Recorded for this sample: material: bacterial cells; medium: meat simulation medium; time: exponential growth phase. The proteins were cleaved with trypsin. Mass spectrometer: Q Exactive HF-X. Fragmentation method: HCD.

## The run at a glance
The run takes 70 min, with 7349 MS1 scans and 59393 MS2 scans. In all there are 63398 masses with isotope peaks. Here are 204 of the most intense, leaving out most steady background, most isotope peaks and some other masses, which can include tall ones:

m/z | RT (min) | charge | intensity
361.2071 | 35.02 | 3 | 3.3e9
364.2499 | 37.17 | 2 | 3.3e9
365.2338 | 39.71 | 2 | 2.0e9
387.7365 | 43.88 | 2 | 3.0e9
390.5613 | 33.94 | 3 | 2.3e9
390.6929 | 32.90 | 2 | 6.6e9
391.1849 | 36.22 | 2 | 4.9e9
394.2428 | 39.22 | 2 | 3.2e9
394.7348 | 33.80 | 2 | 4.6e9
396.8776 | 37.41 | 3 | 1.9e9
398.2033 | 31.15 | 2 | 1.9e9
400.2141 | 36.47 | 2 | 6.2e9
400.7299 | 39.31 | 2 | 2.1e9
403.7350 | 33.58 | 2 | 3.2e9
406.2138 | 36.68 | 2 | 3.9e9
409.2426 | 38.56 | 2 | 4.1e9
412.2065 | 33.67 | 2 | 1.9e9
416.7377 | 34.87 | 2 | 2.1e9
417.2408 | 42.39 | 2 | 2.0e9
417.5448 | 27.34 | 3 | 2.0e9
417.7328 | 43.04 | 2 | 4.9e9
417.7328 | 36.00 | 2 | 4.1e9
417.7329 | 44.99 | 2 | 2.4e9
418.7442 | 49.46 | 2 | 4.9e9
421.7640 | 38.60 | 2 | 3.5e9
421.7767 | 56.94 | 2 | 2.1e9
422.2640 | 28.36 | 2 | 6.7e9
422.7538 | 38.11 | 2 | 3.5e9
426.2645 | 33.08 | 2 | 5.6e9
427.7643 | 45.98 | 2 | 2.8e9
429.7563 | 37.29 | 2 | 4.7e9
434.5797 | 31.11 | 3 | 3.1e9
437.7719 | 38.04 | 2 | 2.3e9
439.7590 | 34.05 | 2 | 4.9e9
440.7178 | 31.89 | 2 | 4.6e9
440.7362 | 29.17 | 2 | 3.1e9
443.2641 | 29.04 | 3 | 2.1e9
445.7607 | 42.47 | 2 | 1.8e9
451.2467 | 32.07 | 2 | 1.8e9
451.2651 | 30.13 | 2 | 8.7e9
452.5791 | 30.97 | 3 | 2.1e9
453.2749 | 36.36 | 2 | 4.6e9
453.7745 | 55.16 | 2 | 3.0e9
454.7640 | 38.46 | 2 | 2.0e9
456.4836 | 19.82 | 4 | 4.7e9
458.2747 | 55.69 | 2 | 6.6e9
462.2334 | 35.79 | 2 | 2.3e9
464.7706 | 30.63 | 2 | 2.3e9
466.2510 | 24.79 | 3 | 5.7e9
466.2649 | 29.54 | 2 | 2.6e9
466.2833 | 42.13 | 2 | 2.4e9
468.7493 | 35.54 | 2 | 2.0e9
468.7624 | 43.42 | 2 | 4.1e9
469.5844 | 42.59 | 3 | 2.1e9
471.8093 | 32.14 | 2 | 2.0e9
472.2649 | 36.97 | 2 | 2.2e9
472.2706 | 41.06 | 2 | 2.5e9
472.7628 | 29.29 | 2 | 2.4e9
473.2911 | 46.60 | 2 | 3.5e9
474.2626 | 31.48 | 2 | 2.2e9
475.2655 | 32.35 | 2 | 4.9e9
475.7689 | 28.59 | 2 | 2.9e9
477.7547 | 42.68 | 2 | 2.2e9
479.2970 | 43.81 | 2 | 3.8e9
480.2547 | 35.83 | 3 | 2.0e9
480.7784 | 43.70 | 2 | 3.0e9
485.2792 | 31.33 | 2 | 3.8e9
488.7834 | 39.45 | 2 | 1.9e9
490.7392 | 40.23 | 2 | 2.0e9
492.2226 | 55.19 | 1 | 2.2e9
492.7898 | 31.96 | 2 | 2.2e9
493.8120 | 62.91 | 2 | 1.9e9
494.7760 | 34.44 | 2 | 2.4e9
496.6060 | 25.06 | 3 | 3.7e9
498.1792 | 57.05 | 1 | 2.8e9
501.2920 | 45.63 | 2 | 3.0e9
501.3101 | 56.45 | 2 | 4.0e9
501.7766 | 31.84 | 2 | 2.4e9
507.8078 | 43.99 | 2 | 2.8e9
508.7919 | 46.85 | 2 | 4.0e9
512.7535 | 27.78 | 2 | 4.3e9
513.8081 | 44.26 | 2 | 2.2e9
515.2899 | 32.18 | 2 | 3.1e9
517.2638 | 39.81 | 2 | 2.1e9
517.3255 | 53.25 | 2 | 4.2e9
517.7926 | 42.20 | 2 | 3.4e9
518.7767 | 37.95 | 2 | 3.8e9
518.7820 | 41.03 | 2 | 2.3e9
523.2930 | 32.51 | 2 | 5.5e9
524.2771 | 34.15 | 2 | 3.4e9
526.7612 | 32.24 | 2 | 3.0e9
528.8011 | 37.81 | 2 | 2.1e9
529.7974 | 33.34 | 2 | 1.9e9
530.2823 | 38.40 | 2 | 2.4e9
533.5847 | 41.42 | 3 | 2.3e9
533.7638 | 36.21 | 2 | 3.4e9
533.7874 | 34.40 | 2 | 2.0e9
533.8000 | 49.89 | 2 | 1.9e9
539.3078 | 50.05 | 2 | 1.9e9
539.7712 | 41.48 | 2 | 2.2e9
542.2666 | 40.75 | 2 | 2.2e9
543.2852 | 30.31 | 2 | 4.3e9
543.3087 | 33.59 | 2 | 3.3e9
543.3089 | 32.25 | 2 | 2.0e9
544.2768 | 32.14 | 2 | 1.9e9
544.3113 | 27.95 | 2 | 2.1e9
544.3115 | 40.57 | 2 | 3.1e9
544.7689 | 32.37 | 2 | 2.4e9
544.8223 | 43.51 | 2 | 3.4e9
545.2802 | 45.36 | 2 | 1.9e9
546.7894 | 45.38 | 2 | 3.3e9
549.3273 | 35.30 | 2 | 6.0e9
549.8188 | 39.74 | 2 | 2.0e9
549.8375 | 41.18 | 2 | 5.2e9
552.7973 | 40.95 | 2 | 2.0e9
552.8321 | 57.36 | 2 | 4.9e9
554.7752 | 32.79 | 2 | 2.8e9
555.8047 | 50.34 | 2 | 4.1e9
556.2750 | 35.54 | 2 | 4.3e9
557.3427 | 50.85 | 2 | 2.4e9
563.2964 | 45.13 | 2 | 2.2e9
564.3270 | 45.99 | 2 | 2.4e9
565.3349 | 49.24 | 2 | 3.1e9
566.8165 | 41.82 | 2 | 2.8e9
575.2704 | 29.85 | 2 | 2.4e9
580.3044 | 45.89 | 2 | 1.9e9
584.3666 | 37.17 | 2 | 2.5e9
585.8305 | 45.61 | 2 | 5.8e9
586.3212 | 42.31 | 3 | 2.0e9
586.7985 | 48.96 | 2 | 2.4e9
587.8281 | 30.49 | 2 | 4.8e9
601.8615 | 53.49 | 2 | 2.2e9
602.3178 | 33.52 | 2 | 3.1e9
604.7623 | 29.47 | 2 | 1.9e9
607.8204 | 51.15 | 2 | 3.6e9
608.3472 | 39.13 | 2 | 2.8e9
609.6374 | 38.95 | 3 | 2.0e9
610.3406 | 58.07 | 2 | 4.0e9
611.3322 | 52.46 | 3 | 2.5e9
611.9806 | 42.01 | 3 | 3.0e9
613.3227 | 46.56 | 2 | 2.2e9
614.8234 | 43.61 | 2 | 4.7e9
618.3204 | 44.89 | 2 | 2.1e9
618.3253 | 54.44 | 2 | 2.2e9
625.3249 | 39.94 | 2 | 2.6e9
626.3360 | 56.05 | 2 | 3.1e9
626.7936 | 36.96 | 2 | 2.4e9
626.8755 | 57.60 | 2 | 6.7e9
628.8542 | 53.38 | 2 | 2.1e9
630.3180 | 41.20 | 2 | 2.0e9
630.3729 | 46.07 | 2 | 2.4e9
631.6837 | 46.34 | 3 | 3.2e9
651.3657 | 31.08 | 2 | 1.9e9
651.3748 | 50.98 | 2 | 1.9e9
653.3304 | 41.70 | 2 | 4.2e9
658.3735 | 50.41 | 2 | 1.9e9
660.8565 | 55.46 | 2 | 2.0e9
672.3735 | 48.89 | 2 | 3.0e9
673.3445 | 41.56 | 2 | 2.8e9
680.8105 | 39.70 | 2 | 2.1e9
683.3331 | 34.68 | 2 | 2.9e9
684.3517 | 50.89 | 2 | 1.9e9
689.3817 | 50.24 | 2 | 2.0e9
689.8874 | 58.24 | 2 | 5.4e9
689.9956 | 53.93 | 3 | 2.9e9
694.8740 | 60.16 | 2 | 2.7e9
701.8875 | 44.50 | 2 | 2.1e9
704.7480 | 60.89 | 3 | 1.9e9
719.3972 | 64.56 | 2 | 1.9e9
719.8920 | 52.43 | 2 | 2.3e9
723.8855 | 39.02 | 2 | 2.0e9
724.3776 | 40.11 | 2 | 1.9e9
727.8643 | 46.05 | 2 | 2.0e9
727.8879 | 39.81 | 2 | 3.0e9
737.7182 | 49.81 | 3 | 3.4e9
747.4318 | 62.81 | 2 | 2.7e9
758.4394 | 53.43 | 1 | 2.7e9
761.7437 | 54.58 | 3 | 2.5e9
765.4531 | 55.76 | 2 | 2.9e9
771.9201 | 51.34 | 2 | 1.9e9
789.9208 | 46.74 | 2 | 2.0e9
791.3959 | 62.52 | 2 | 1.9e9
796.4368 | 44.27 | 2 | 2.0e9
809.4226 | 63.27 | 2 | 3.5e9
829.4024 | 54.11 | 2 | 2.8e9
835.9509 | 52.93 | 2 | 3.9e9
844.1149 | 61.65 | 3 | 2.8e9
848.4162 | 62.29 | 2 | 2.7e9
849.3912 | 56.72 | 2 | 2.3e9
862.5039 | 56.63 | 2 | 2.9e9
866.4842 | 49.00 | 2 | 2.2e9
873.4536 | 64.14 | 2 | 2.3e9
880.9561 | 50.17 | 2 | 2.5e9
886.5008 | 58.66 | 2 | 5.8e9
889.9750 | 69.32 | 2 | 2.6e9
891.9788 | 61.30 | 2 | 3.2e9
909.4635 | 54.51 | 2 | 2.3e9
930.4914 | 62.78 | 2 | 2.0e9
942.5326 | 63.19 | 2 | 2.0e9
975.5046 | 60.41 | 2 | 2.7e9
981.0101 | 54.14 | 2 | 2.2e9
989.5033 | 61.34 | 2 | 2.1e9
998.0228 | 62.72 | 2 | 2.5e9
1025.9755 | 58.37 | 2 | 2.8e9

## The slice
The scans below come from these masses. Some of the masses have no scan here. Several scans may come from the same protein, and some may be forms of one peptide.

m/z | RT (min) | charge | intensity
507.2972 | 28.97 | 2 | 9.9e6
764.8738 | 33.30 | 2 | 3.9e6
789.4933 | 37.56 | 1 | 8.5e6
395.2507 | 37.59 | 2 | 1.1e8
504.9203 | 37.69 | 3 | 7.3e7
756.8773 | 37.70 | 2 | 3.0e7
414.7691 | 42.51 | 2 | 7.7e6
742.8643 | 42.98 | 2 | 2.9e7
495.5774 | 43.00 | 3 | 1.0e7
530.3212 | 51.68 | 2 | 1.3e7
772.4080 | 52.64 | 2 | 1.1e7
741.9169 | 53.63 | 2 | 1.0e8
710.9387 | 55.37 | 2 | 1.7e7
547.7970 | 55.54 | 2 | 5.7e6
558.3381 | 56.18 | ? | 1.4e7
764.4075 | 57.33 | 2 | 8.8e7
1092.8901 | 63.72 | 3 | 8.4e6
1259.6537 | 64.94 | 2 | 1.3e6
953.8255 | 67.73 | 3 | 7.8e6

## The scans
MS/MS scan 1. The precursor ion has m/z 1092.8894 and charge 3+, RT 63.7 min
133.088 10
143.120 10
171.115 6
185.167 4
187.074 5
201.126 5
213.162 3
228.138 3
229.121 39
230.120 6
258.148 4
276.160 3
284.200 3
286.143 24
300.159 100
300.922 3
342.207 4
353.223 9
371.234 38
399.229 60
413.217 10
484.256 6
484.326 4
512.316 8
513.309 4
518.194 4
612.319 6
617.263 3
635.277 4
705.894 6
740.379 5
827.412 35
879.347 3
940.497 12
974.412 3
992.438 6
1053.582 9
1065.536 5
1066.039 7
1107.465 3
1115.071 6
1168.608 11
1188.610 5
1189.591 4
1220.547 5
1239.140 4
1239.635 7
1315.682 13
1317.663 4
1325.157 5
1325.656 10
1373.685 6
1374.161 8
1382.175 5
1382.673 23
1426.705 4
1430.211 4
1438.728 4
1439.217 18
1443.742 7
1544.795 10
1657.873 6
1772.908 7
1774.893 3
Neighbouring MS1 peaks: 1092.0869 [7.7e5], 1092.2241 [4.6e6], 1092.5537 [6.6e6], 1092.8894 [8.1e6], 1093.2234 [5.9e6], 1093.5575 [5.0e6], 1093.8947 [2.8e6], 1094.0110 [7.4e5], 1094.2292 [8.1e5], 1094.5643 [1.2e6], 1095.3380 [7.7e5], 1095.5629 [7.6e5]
Rank 1: IDAVIN[+0.9840]GDTFVDEIDLTQFDLISQQAHEK via the M+1 peak (85%)
From: Dihydrofolate reductase (C122C_0592, A0A9Q3SY86)
Interpreted peaks: 143.120: internal AV-CO, 171.115: internal AV, 185.167: internal VI-CO, 187.074: internal DA, 201.126: a2, 213.162: internal VI, 229.121: b2, 258.148: y2-H2O, 276.160: y2, 284.200: internal AVI, 286.143: internal DAV, 300.159: b3, 342.207: internal IDL, 371.234: a4, 399.229: b4, 413.217: y3, 484.256: y4, 512.316: b5, 612.319: y5, 740.379: y6, 827.412: y7, 940.497: y8, 1053.582: y9, 1065.536: y18(2+), 1066.039: y18(2+) 13C, 1115.071: y19(2+), 1168.608: y10, 1188.610: y20(2+), 1239.140: y21(2+), 1239.635: y21(2+) 13C, 1315.682: y11, 1325.157: y23(2+), 1325.656: y23(2+) 13C, 1374.161: y24-NH3(2+), 1382.673: y24(2+), 1426.705: y12-NH3, 1430.211: y25-H2O(2+), 1439.217: y25(2+), 1443.742: y12, 1544.795: y13, 1657.873: y14, 1772.908: y15

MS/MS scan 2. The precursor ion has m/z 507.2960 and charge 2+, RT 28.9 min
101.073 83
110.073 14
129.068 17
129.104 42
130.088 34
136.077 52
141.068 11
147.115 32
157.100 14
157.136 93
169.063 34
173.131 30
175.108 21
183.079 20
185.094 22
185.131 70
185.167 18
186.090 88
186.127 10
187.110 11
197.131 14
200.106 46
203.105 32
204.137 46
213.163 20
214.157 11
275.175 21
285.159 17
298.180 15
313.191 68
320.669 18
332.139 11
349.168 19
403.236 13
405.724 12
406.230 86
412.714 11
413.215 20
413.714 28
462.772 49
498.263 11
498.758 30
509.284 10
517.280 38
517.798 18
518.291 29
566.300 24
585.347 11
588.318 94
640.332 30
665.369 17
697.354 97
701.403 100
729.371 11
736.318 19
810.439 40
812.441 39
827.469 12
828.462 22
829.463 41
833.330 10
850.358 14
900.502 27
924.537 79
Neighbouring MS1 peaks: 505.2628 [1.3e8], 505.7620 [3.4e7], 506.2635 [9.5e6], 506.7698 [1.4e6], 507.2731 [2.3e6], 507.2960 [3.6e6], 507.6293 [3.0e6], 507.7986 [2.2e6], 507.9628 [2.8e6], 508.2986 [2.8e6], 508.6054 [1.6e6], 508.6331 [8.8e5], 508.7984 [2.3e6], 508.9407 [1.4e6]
Rank 1: LAQLANQAGK (99%)
From: Hydroxyethylthiazole kinase (thiM, A0ABM9V7E1)
Interpreted peaks: 101.073: immonium Q, 129.104: y1-H2O, 130.088: y1-NH3, 147.115: y1, 157.136: a2, 185.131: b2, 186.127: y2-H2O, 187.110: y2-NH3, 204.137: y2, 275.175: y3, 313.191: b3, 403.236: y4, 517.280: y5, 588.318: y6, 701.403: y7, 812.441: y8-NH3, 829.463: y8, 900.502: y9

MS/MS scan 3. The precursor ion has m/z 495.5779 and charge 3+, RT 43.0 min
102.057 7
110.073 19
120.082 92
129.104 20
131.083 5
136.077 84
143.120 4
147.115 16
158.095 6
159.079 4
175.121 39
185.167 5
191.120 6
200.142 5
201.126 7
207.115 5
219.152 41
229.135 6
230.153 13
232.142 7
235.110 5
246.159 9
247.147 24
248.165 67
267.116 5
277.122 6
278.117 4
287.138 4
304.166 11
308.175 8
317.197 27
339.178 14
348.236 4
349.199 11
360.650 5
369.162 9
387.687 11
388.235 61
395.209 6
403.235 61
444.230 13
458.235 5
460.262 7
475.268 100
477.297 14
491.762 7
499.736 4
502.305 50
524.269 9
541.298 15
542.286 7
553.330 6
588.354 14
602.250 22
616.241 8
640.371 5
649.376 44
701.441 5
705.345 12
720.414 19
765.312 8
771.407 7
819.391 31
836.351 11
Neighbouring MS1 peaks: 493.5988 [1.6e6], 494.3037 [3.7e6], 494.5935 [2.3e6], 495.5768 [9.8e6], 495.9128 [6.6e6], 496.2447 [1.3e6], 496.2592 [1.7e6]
Rank 1: DDKNEYAFVVER (99%)
From: Dihydrofolate reductase (C122C_0592, A0A9Q3SY86)
Interpreted peaks: 102.057: immonium E, 120.082: immonium F, 136.077: immonium Y, 158.095: y1-NH3, 175.121: y1, 287.138: y2-NH3, 304.166: y2, 403.235: y3, 502.305: y4, 602.250: b5, 649.376: y5, 720.414: y6, 765.312: b6, 836.351: b7

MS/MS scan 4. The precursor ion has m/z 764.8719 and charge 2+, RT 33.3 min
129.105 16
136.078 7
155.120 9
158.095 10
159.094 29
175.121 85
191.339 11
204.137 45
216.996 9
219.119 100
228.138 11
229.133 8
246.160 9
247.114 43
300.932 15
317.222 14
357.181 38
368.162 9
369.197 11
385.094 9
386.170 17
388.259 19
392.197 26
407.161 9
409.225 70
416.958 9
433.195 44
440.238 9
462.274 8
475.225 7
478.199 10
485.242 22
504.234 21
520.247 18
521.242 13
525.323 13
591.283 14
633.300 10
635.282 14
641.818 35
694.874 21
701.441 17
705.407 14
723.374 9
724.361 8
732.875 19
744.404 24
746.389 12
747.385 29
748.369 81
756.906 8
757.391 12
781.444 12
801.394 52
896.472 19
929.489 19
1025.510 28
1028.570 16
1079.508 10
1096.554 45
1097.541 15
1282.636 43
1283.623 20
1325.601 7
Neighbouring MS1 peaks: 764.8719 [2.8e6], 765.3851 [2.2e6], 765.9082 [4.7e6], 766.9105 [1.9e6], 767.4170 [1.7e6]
Rank 1: M[+15.9949]VWAEDQQHAIGK (99%)
From: a variant or close relative of Dihydrofolate reductase (C122C_0592, A0A9Q3SY86)
Interpreted peaks: 129.105: y1-H2O, 159.094: immonium W, 204.137: y2, 219.119: a2, 247.114: b2, 317.222: y3, 369.197: b3-CH4SO, 388.259: y4, 433.195: b3, 440.238: b4-CH4SO, 504.234: b4, 525.323: y5, 633.300: y11-NH3(2+), 641.818: y11(2+), 732.875: parent-CH4SO(2+), 781.444: y7, 896.472: y8, 1025.510: y9, 1079.508: y10-NH3, 1096.554: y10, 1282.636: y11, 1325.601: b11

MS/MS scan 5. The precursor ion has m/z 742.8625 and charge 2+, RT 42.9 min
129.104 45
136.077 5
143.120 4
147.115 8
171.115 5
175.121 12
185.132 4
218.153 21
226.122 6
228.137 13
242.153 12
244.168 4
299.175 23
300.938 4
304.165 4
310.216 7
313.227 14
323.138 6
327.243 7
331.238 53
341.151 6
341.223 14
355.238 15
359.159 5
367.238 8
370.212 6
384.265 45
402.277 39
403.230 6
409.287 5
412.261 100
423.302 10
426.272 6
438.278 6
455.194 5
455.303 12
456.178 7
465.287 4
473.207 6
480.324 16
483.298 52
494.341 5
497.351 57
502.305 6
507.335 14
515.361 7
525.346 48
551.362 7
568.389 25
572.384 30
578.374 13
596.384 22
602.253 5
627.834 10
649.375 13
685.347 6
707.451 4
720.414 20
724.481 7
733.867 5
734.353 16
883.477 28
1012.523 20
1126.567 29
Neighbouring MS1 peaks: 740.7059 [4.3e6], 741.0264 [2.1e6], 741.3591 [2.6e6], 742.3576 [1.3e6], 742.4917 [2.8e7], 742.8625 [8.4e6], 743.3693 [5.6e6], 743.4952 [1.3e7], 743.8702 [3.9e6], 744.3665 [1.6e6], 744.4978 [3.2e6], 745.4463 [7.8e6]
Same neutral mass as scan 3, at another charge and at about the same time. The peaks in common include that scan's b5, y1, y2, y3, y4, y5 and y6.
Rank 1: DDKNEYAFVVER (99%)
From: Dihydrofolate reductase (C122C_0592, A0A9Q3SY86)
Interpreted peaks: 136.077: immonium Y, 175.121: y1, 304.165: y2, 341.151: b3-H2O, 359.159: b3, 403.230: y3, 455.194: b4-H2O, 456.178: b4-NH3, 473.207: b4, 502.305: y4, 602.253: b5, 627.834: y10(2+), 649.375: y5, 685.347: y11(2+), 720.414: y6, 734.353: parent-NH3(2+), 883.477: y7, 1012.523: y8, 1126.567: y9

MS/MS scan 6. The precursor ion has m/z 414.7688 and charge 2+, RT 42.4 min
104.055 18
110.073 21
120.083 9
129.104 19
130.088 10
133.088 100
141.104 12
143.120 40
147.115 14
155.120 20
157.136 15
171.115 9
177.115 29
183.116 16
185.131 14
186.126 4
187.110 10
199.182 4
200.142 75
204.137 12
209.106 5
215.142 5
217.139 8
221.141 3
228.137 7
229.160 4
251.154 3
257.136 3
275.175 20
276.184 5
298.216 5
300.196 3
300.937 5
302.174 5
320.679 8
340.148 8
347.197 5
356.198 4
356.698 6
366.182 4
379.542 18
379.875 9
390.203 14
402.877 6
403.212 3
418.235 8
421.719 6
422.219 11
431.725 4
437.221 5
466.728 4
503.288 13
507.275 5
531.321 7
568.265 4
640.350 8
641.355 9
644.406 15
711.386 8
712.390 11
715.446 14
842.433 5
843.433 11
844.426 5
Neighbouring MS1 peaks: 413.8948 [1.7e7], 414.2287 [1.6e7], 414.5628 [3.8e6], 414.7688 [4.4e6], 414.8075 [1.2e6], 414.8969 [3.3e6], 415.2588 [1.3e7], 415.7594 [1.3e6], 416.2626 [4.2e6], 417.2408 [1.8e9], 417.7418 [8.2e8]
Rank 1: IALLAAEK (90%)
From: Hydroxyethylthiazole kinase (thiM, A0ABM9V7E1)
Interpreted peaks: 129.104: y1-H2O, 130.088: y1-NH3, 147.115: y1, 157.136: a2, 185.131: b2, 298.216: b3, 347.197: y3, 418.235: y4, 531.321: y5, 644.406: y6, 715.446: y7
Probably co-isolated: NIGIMAHIDAGK (3+), giving 204.137: y2, 228.137: b2, 275.175: y3, 390.203: y4, 503.288: y5, 640.350: y6, 711.386: y7, 842.433: y8

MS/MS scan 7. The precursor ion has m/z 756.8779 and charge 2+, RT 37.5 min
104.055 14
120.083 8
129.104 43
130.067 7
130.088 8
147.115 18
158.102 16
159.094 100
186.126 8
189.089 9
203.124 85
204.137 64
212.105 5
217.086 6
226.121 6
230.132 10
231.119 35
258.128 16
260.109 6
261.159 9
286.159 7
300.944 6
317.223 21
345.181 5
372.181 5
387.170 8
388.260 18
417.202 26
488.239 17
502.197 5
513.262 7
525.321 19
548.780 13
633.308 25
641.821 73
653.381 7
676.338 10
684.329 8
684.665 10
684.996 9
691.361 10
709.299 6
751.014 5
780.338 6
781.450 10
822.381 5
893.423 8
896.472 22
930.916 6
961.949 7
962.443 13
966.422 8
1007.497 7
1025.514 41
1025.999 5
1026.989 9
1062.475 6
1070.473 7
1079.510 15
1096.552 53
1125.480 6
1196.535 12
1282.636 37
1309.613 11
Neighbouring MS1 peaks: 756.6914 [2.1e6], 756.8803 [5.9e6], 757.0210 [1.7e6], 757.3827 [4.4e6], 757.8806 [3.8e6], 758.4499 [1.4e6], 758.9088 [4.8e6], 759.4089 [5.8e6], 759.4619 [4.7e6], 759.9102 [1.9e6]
Compared with scan 4, the neutral mass is about 15.99 Da lighter. Recurring here: that scan's y3, y4, y5, y8, y9, y10, y11 and y11(2+). Moved by the same mass: scan 4's b2 to 231.119, b3 to 417.202, b4 to 488.239, b11 to 1309.613.
Rank 1: MVWAEDQQHAIGK (99%)
From: a variant or close relative of Dihydrofolate reductase (C122C_0592, A0A9Q3SY86)
Interpreted peaks: 104.055: immonium M, 129.104: y1-H2O, 130.088: y1-NH3, 147.115: y1, 159.094: immonium W, 186.126: y2-H2O, 203.124: a2, 204.137: y2, 230.132: internal WA-CO, 231.119: b2, 258.128: internal WA, 286.159: internal VW, 317.223: y3, 387.170: internal WAE, 388.260: y4, 417.202: b3, 488.239: b4, 502.197: internal WAED, 513.262: y9(2+), 525.321: y5, 548.780: y10(2+), 633.308: y11-NH3(2+), 641.821: y11(2+), 653.381: y6, 691.361: y12(2+), 896.472: y8, 1007.497: y9-H2O, 1025.514: y9, 1096.552: y10, 1196.535: b10, 1282.636: y11, 1309.613: b11

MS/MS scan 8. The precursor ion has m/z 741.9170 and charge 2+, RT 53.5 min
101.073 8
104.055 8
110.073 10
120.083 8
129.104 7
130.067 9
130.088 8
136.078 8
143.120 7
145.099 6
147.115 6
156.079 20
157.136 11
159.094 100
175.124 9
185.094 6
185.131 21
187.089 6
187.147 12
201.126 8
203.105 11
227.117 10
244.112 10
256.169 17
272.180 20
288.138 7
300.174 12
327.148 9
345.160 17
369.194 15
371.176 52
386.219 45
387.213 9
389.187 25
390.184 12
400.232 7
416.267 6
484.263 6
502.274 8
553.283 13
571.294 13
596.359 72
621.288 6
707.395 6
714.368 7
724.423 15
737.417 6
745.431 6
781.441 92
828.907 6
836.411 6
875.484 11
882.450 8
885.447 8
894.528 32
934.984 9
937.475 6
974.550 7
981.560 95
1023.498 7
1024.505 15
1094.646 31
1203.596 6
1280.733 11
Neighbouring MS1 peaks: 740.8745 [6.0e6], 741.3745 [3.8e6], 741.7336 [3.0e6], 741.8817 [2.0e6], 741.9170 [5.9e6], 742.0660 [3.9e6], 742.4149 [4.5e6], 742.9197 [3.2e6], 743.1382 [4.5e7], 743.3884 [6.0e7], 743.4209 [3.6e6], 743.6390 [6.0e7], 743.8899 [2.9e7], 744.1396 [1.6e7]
Rank 1: TTWLSIGQPLPNR (99%)
From: Dihydrofolate reductase (C122C_0592, A0A9Q3SY86)
Interpreted peaks: 101.073: immonium Q, 159.094: immonium W, 185.094: b2-H2O, 201.126: internal LS, 203.105: b2, 272.180: internal WL-CO, 288.138: internal TW, 300.174: internal WL, 369.194: y3-NH3, 371.176: b3-H2O, 386.219: y3, 389.187: b3, 484.263: b4-H2O, 502.274: b4, 571.294: b5-H2O, 596.359: y5, 707.395: y6-NH3, 724.423: y6, 781.441: y7, 894.528: y8, 981.560: y9, 1094.646: y10, 1280.733: y11

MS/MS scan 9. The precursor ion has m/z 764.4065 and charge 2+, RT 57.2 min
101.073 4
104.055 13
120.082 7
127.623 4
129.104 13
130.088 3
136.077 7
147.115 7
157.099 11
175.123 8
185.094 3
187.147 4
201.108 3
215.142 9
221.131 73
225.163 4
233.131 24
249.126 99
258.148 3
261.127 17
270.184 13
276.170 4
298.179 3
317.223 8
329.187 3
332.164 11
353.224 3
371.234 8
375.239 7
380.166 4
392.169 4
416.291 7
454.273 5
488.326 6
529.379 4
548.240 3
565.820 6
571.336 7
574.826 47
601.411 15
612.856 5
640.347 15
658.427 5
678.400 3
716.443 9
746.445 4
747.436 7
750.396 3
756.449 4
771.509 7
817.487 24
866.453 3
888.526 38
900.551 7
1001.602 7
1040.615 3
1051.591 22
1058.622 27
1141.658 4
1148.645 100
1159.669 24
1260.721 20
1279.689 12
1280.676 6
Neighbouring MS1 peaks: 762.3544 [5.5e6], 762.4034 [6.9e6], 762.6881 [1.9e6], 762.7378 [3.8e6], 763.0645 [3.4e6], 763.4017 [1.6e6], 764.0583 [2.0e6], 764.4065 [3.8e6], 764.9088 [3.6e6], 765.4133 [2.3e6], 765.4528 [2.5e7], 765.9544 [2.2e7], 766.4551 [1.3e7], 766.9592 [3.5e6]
Rank 1: TFMPYATDLIVTR (99%)
From: Dihydrofolate reductase (C122C_0592, A0A9Q3SY86)
Interpreted peaks: 104.055: immonium M, 120.082: immonium F, 136.077: immonium Y, 175.123: y1, 221.131: a2, 233.131: internal PY-CO, 249.126: b2, 261.127: internal PY, 276.170: y2, 332.164: internal PYA, 375.239: y3, 380.166: b3, 392.169: internal MPY, 488.326: y4, 548.240: internal PYATD, 565.820: y10-H2O(2+), 574.826: y10(2+), 601.411: y5, 640.347: y11(2+), 716.443: y6, 817.487: y7, 888.526: y8, 1051.591: y9, 1148.645: y10, 1279.689: y11

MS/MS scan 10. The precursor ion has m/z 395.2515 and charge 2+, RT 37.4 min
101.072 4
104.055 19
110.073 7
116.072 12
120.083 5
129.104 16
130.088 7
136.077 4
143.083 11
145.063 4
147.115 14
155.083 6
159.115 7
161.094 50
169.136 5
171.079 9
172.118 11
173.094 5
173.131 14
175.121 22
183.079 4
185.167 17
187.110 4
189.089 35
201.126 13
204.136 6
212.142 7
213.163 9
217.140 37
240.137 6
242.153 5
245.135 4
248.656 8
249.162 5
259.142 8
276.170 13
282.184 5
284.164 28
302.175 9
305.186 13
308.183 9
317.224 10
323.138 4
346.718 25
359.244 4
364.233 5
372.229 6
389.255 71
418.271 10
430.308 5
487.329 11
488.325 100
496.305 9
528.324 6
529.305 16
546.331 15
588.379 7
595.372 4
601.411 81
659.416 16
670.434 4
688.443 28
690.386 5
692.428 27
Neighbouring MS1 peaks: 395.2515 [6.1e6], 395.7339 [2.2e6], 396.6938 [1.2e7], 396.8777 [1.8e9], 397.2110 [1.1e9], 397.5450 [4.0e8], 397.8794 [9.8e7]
Rank 1: TSLVLTR (99%)
From: Dihydrofolate reductase (C122C_0592, A0A9Q3SY86)
Interpreted peaks: 161.094: a2, 171.079: b2-H2O, 173.131: internal SL-CO, 175.121: y1, 185.167: internal LV-CO, 189.089: b2, 201.126: internal SL, 213.163: internal LV, 259.142: y2-NH3, 276.170: y2, 284.164: b3-H2O, 302.175: b3, 372.229: y3-NH3, 389.255: y3, 488.325: y4, 601.411: y5, 670.434: y6-H2O, 688.443: y6

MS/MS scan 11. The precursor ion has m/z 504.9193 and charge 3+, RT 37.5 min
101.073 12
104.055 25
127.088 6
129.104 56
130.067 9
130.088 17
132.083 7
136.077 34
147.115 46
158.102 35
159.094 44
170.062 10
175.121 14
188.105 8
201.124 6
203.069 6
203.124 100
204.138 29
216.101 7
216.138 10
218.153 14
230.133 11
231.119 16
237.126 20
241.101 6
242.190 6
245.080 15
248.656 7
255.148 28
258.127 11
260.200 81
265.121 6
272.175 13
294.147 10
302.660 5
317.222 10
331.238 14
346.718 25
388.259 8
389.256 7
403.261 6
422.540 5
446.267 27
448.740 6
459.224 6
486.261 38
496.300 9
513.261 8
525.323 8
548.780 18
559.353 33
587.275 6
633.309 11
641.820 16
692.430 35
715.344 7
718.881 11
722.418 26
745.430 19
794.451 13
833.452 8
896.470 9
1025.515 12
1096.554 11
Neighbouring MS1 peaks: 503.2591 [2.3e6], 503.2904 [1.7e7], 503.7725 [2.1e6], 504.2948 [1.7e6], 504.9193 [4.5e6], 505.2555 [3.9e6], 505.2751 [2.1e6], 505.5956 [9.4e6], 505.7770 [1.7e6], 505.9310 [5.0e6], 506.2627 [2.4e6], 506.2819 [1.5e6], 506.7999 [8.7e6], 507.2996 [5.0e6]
Same neutral mass as scan 7, at another charge and at about the same time. Recurring here: that scan's y4, y5, y8, y9, y9(2+), y10, y10(2+) and y11(2+).
Rank 1: MVWAEDQQHAIGK (99%)
From: a variant or close relative of Dihydrofolate reductase (C122C_0592, A0A9Q3SY86)
Interpreted peaks: 101.073: immonium Q, 104.055: immonium M, 129.104: y1-H2O, 130.088: y1-NH3, 147.115: y1, 159.094: immonium W, 203.124: a2, 204.138: y2, 231.119: b2, 317.222: y3, 388.259: y4, 448.740: y8(2+), 513.261: y9(2+), 525.323: y5, 548.780: y10(2+), 633.309: y11-NH3(2+), 641.820: y11(2+), 896.470: y8, 1025.515: y9, 1096.554: y10

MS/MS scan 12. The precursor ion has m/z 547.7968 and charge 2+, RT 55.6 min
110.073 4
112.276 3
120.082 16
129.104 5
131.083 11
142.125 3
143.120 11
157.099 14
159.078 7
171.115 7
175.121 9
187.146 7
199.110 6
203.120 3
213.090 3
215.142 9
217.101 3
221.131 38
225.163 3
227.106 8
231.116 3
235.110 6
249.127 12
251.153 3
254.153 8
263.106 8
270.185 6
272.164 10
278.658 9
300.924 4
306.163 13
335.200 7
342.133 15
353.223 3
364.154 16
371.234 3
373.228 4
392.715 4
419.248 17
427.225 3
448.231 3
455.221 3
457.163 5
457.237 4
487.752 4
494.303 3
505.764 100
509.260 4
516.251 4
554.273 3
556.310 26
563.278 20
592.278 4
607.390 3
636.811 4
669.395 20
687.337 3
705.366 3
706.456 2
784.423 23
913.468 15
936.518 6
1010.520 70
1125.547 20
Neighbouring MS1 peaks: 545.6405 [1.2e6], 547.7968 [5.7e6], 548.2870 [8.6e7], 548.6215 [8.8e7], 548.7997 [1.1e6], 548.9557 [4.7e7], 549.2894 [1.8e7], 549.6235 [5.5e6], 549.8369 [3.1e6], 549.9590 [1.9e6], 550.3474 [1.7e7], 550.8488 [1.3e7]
Rank 1: SADDVLSFIK (70%)
From: Dihydrofolate reductase (C122C_0592, A0A9Q3SY86), if the peptide is right
Interpreted peaks: 120.082: immonium F, 129.104: y1-H2O, 131.083: a2, 159.078: b2, 494.303: y4, 607.390: y5, 706.456: y6, 936.518: y8

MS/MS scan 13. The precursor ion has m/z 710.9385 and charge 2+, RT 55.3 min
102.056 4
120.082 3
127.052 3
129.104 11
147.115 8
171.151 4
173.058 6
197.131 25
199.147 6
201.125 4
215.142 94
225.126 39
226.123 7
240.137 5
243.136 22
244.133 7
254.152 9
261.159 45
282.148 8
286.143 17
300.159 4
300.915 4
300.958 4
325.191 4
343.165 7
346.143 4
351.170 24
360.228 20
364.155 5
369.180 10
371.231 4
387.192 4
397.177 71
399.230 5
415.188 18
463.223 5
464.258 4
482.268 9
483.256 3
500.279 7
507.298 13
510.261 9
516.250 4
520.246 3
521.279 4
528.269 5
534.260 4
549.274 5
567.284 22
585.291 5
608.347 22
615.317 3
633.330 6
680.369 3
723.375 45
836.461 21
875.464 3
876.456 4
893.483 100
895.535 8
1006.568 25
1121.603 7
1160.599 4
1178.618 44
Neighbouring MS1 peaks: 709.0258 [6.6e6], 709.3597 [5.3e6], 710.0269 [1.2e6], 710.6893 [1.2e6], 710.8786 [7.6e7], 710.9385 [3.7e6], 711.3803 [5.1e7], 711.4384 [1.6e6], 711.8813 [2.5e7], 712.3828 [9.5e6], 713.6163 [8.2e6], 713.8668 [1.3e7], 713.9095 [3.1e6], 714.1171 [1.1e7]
Rank 1: VVVLDPVAVGIPSR (55%)
From: Hydroxyethylthiazole kinase (thiM, A0ABM9V7E1), if the peptide is right
Interpreted peaks: 171.151: a2, 199.147: b2, 895.535: y9

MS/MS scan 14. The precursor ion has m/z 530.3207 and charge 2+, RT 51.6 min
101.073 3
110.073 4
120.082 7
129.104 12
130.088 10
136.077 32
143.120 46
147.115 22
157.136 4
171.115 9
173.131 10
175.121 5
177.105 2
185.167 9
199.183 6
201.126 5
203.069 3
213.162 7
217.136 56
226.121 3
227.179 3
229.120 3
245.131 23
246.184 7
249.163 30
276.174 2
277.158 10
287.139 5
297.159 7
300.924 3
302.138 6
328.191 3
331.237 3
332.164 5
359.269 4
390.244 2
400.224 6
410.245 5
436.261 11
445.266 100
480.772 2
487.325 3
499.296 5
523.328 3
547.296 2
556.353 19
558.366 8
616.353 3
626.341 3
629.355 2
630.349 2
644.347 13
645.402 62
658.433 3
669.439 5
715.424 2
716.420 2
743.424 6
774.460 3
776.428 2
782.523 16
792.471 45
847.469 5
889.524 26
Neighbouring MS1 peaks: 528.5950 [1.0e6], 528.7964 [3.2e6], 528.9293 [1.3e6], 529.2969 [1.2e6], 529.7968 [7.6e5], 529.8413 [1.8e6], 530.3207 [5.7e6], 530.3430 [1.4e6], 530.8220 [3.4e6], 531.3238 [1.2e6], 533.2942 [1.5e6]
Rank 1: GLPFSAQLVK (99%)
From: Amino acid permease (C122C_1440, A0ABM9V6L4)
Interpreted peaks: 101.073: immonium Q, 120.082: immonium F, 129.104: y1-H2O, 130.088: y1-NH3, 143.120: a2, 147.115: y1, 171.115: b2, 185.167: internal LV-CO, 213.162: internal LV, 217.136: internal PF-CO, 245.131: internal PF, 246.184: y2, 287.139: internal SAQ, 332.164: internal PFS, 359.269: y3, 400.224: internal SAQL, 436.261: y8-H2O(2+), 445.266: y8(2+), 487.325: y4, 558.366: y5, 644.347: internal PFSAQL, 645.402: y6, 774.460: y7-H2O, 792.471: y7, 889.524: y8
Probably co-isolated: YIILPQAIK (2+), giving 277.158: b2, 331.237: y3, 390.244: b3, 556.353: y5, 669.439: y6, 782.523: y7

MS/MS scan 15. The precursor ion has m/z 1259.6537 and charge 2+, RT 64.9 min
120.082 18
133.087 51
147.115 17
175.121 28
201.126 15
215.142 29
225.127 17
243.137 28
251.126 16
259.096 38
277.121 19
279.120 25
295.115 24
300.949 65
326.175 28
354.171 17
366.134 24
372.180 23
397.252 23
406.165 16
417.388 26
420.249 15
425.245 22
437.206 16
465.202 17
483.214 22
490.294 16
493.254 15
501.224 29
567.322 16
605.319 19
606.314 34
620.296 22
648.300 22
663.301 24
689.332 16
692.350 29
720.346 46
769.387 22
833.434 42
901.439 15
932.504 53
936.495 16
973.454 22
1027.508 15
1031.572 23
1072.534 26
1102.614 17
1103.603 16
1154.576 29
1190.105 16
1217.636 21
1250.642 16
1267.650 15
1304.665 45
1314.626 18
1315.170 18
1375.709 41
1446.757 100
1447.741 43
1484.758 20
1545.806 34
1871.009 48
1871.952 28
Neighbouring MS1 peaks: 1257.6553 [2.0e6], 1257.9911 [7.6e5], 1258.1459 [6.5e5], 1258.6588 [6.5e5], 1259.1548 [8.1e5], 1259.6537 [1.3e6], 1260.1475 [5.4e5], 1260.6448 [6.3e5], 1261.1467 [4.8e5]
Rank 1: ELEEFPDLVAASDAVVINSGTWR (90%)
From: Hydroxyethylthiazole kinase (thiM, A0ABM9V7E1)
Interpreted peaks: 120.082: immonium F, 175.121: y1, 215.142: a2, 225.127: b2-H2O, 243.137: b2, 259.096: internal EE, 277.121: internal EF, 326.175: internal PDL, 354.171: b3-H2O, 372.180: b3, 406.165: internal EEF, 425.245: internal PDLV, 483.214: b4-H2O, 501.224: b4, 567.322: internal PDLVAA, 606.314: y5, 620.296: a5, 648.300: b5, 720.346: y6, 833.434: y7, 932.504: y8, 973.454: b8, 1031.572: y9, 1072.534: b9, 1102.614: y10, 1217.636: y11, 1250.642: parent-H2O(2+), 1304.665: y12, 1375.709: y13, 1446.757: y14, 1545.806: y15, 1871.009: y18

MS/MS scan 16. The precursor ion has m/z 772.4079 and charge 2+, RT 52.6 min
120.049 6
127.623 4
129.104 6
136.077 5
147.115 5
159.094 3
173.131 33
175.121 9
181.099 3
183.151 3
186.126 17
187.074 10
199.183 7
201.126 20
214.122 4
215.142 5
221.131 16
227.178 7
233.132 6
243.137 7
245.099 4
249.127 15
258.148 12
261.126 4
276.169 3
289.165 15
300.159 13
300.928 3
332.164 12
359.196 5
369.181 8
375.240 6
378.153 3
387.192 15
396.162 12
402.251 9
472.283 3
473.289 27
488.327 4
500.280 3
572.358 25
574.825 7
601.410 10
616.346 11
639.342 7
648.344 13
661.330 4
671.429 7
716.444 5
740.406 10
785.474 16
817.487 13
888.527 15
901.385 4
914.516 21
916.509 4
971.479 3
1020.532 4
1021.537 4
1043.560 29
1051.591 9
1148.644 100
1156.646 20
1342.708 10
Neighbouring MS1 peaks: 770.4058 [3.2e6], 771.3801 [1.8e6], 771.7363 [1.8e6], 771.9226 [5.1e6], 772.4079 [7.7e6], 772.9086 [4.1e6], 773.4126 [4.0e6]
Relative to scan 9, this peptide measures about 16.00 Da heavier. Shared peaks include that scan's y4, y5, y6, y7, y8, y9, y10 and y10(2+). Shifted by that mass, divided by the ion's charge: scan 9's b3 to 396.162, y11(2+) to 648.344.
Rank 1: TFM[+15.9949]PYATDLIVTR (99%)
From: Dihydrofolate reductase (C122C_0592, A0A9Q3SY86)
Interpreted peaks: 136.077: immonium Y, 175.121: y1, 221.131: a2, 249.127: b2, 276.169: y2, 332.164: b3-CH4SO, 375.240: y3, 378.153: b3-H2O, 396.162: b3, 488.327: y4, 574.825: y10(2+), 601.410: y5, 616.346: y11-CH4SO(2+), 639.342: y11-H2O(2+), 648.344: y11(2+), 661.330: internal PYATDL, 716.444: y6, 740.406: parent-CH4SO(2+), 817.487: y7, 888.527: y8, 1051.591: y9, 1148.644: y10
Probably co-isolated: SLGELEENVVAINR (2+), giving 201.126: b2, 258.148: b3, 289.165: y2, 387.192: b4, 402.251: y3, 473.289: y4, 500.280: b5, 572.358: y5, 671.429: y6, 785.474: y7, 914.516: y8, 971.479: b9, 1043.560: y9, 1156.646: y10, 1342.708: y12

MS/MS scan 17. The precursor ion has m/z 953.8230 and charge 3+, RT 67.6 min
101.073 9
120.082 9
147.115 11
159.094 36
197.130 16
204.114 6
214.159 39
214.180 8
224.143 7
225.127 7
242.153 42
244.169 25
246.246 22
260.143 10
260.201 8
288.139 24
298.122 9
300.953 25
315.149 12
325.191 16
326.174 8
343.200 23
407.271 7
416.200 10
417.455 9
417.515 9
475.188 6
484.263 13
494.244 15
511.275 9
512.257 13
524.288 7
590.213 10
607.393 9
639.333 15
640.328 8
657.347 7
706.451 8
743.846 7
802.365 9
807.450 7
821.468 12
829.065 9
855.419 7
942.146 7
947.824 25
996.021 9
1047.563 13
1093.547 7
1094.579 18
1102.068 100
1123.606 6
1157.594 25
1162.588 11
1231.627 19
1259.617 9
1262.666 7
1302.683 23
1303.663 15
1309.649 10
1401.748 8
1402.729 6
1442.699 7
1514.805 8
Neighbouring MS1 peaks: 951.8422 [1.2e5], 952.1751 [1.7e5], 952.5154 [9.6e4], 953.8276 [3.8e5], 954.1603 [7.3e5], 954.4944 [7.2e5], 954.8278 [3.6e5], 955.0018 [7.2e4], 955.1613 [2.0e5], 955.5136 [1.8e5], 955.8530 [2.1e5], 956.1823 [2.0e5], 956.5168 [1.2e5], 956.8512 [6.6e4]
Rank 1: QLTWQPDFDDVLVAHSADDVLSFIK (99%)
From: Dihydrofolate reductase (C122C_0592, A0A9Q3SY86)
Interpreted peaks: 101.073: a1, 120.082: immonium F, 147.115: y1, 159.094: immonium W, 214.159: a2, 224.143: b2-H2O, 225.127: b2-NH3, 242.153: b2, 260.143: internal TW-CO, 260.201: y2, 288.139: internal TW, 315.149: internal WQ, 325.191: b3-H2O, 326.174: b3-NH3, 343.200: b3, 407.271: y3, 416.200: internal TWQ, 475.188: internal PDFD, 511.275: b4-H2O, 512.257: b4-NH3, 590.213: internal PDFDD, 607.393: y5, 639.333: b5-H2O, 640.328: b5-NH3, 657.347: b5, 706.451: y6, 807.450: y15(2+), 821.468: y7, 947.824: parent-H2O(3+), 996.021: y18(2+), 1093.547: y20-NH3(2+), 1094.579: y10, 1102.068: y20(2+), 1157.594: y21-NH3(2+), 1231.627: y11, 1302.683: y12, 1309.649: y23(2+), 1401.748: y13, 1514.805: y14

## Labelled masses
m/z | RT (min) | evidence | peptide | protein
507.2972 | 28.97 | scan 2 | LAQLANQAGK | thiM
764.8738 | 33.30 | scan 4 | M[+15.9949]VWAEDQQHAIGK | a variant or close relative of Dihydrofolate reductase (A0A9Q3SY86)
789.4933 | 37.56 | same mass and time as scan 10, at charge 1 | TSLVLTR | Dihydrofolate reductase (A0A9Q3SY86)
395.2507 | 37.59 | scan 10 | TSLVLTR | Dihydrofolate reductase (A0A9Q3SY86)
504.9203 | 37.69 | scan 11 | MVWAEDQQHAIGK | a variant or close relative of Dihydrofolate reductase (A0A9Q3SY86)
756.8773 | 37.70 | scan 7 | MVWAEDQQHAIGK | a variant or close relative of Dihydrofolate reductase (A0A9Q3SY86)
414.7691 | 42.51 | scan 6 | IALLAAEK | thiM
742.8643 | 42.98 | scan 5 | DDKNEYAFVVER | Dihydrofolate reductase (A0A9Q3SY86)
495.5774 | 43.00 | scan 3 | DDKNEYAFVVER | Dihydrofolate reductase (A0A9Q3SY86)
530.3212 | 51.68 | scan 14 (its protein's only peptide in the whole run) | GLPFSAQLVK | Amino acid permease (A0ABM9V6L4) (rests on one peptide)
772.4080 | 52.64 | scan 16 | TFM[+15.9949]PYATDLIVTR | Dihydrofolate reductase (A0A9Q3SY86)
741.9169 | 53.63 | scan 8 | TTWLSIGQPLPNR | Dihydrofolate reductase (A0A9Q3SY86)
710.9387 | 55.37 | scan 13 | VVVLDPVAVGIPSR (uncertain) | thiM, if the peptide is right
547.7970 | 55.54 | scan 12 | SADDVLSFIK (uncertain) | Dihydrofolate reductase (A0A9Q3SY86), if the peptide is right
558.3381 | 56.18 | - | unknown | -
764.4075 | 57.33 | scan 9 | TFMPYATDLIVTR | Dihydrofolate reductase (A0A9Q3SY86)
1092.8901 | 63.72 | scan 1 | IDAVIN[+0.9840]GDTFVDEIDLTQFDLISQQAHEK via the M+1 peak | Dihydrofolate reductase (A0A9Q3SY86)
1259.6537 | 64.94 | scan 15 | ELEEFPDLVAASDAVVINSGTWR | thiM
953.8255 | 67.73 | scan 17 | QLTWQPDFDDVLVAHSADDVLSFIK | Dihydrofolate reductase (A0A9Q3SY86)

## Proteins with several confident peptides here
- Scans 1, 3, 4, 5, 7, 8, 9, 10, 11, 16 and 17: 7 peptides of Dihydrofolate reductase (C122C_0592, A0A9Q3SY86) or of its close relatives. Scan 12 may belong here too.
- Scans 2, 6 and 15: 3 peptides of Hydroxyethylthiazole kinase (thiM, A0ABM9V7E1). These scans cover residues 41-63, 73-82 and 143-150 of its 258 residues. Scan 13 may belong here too.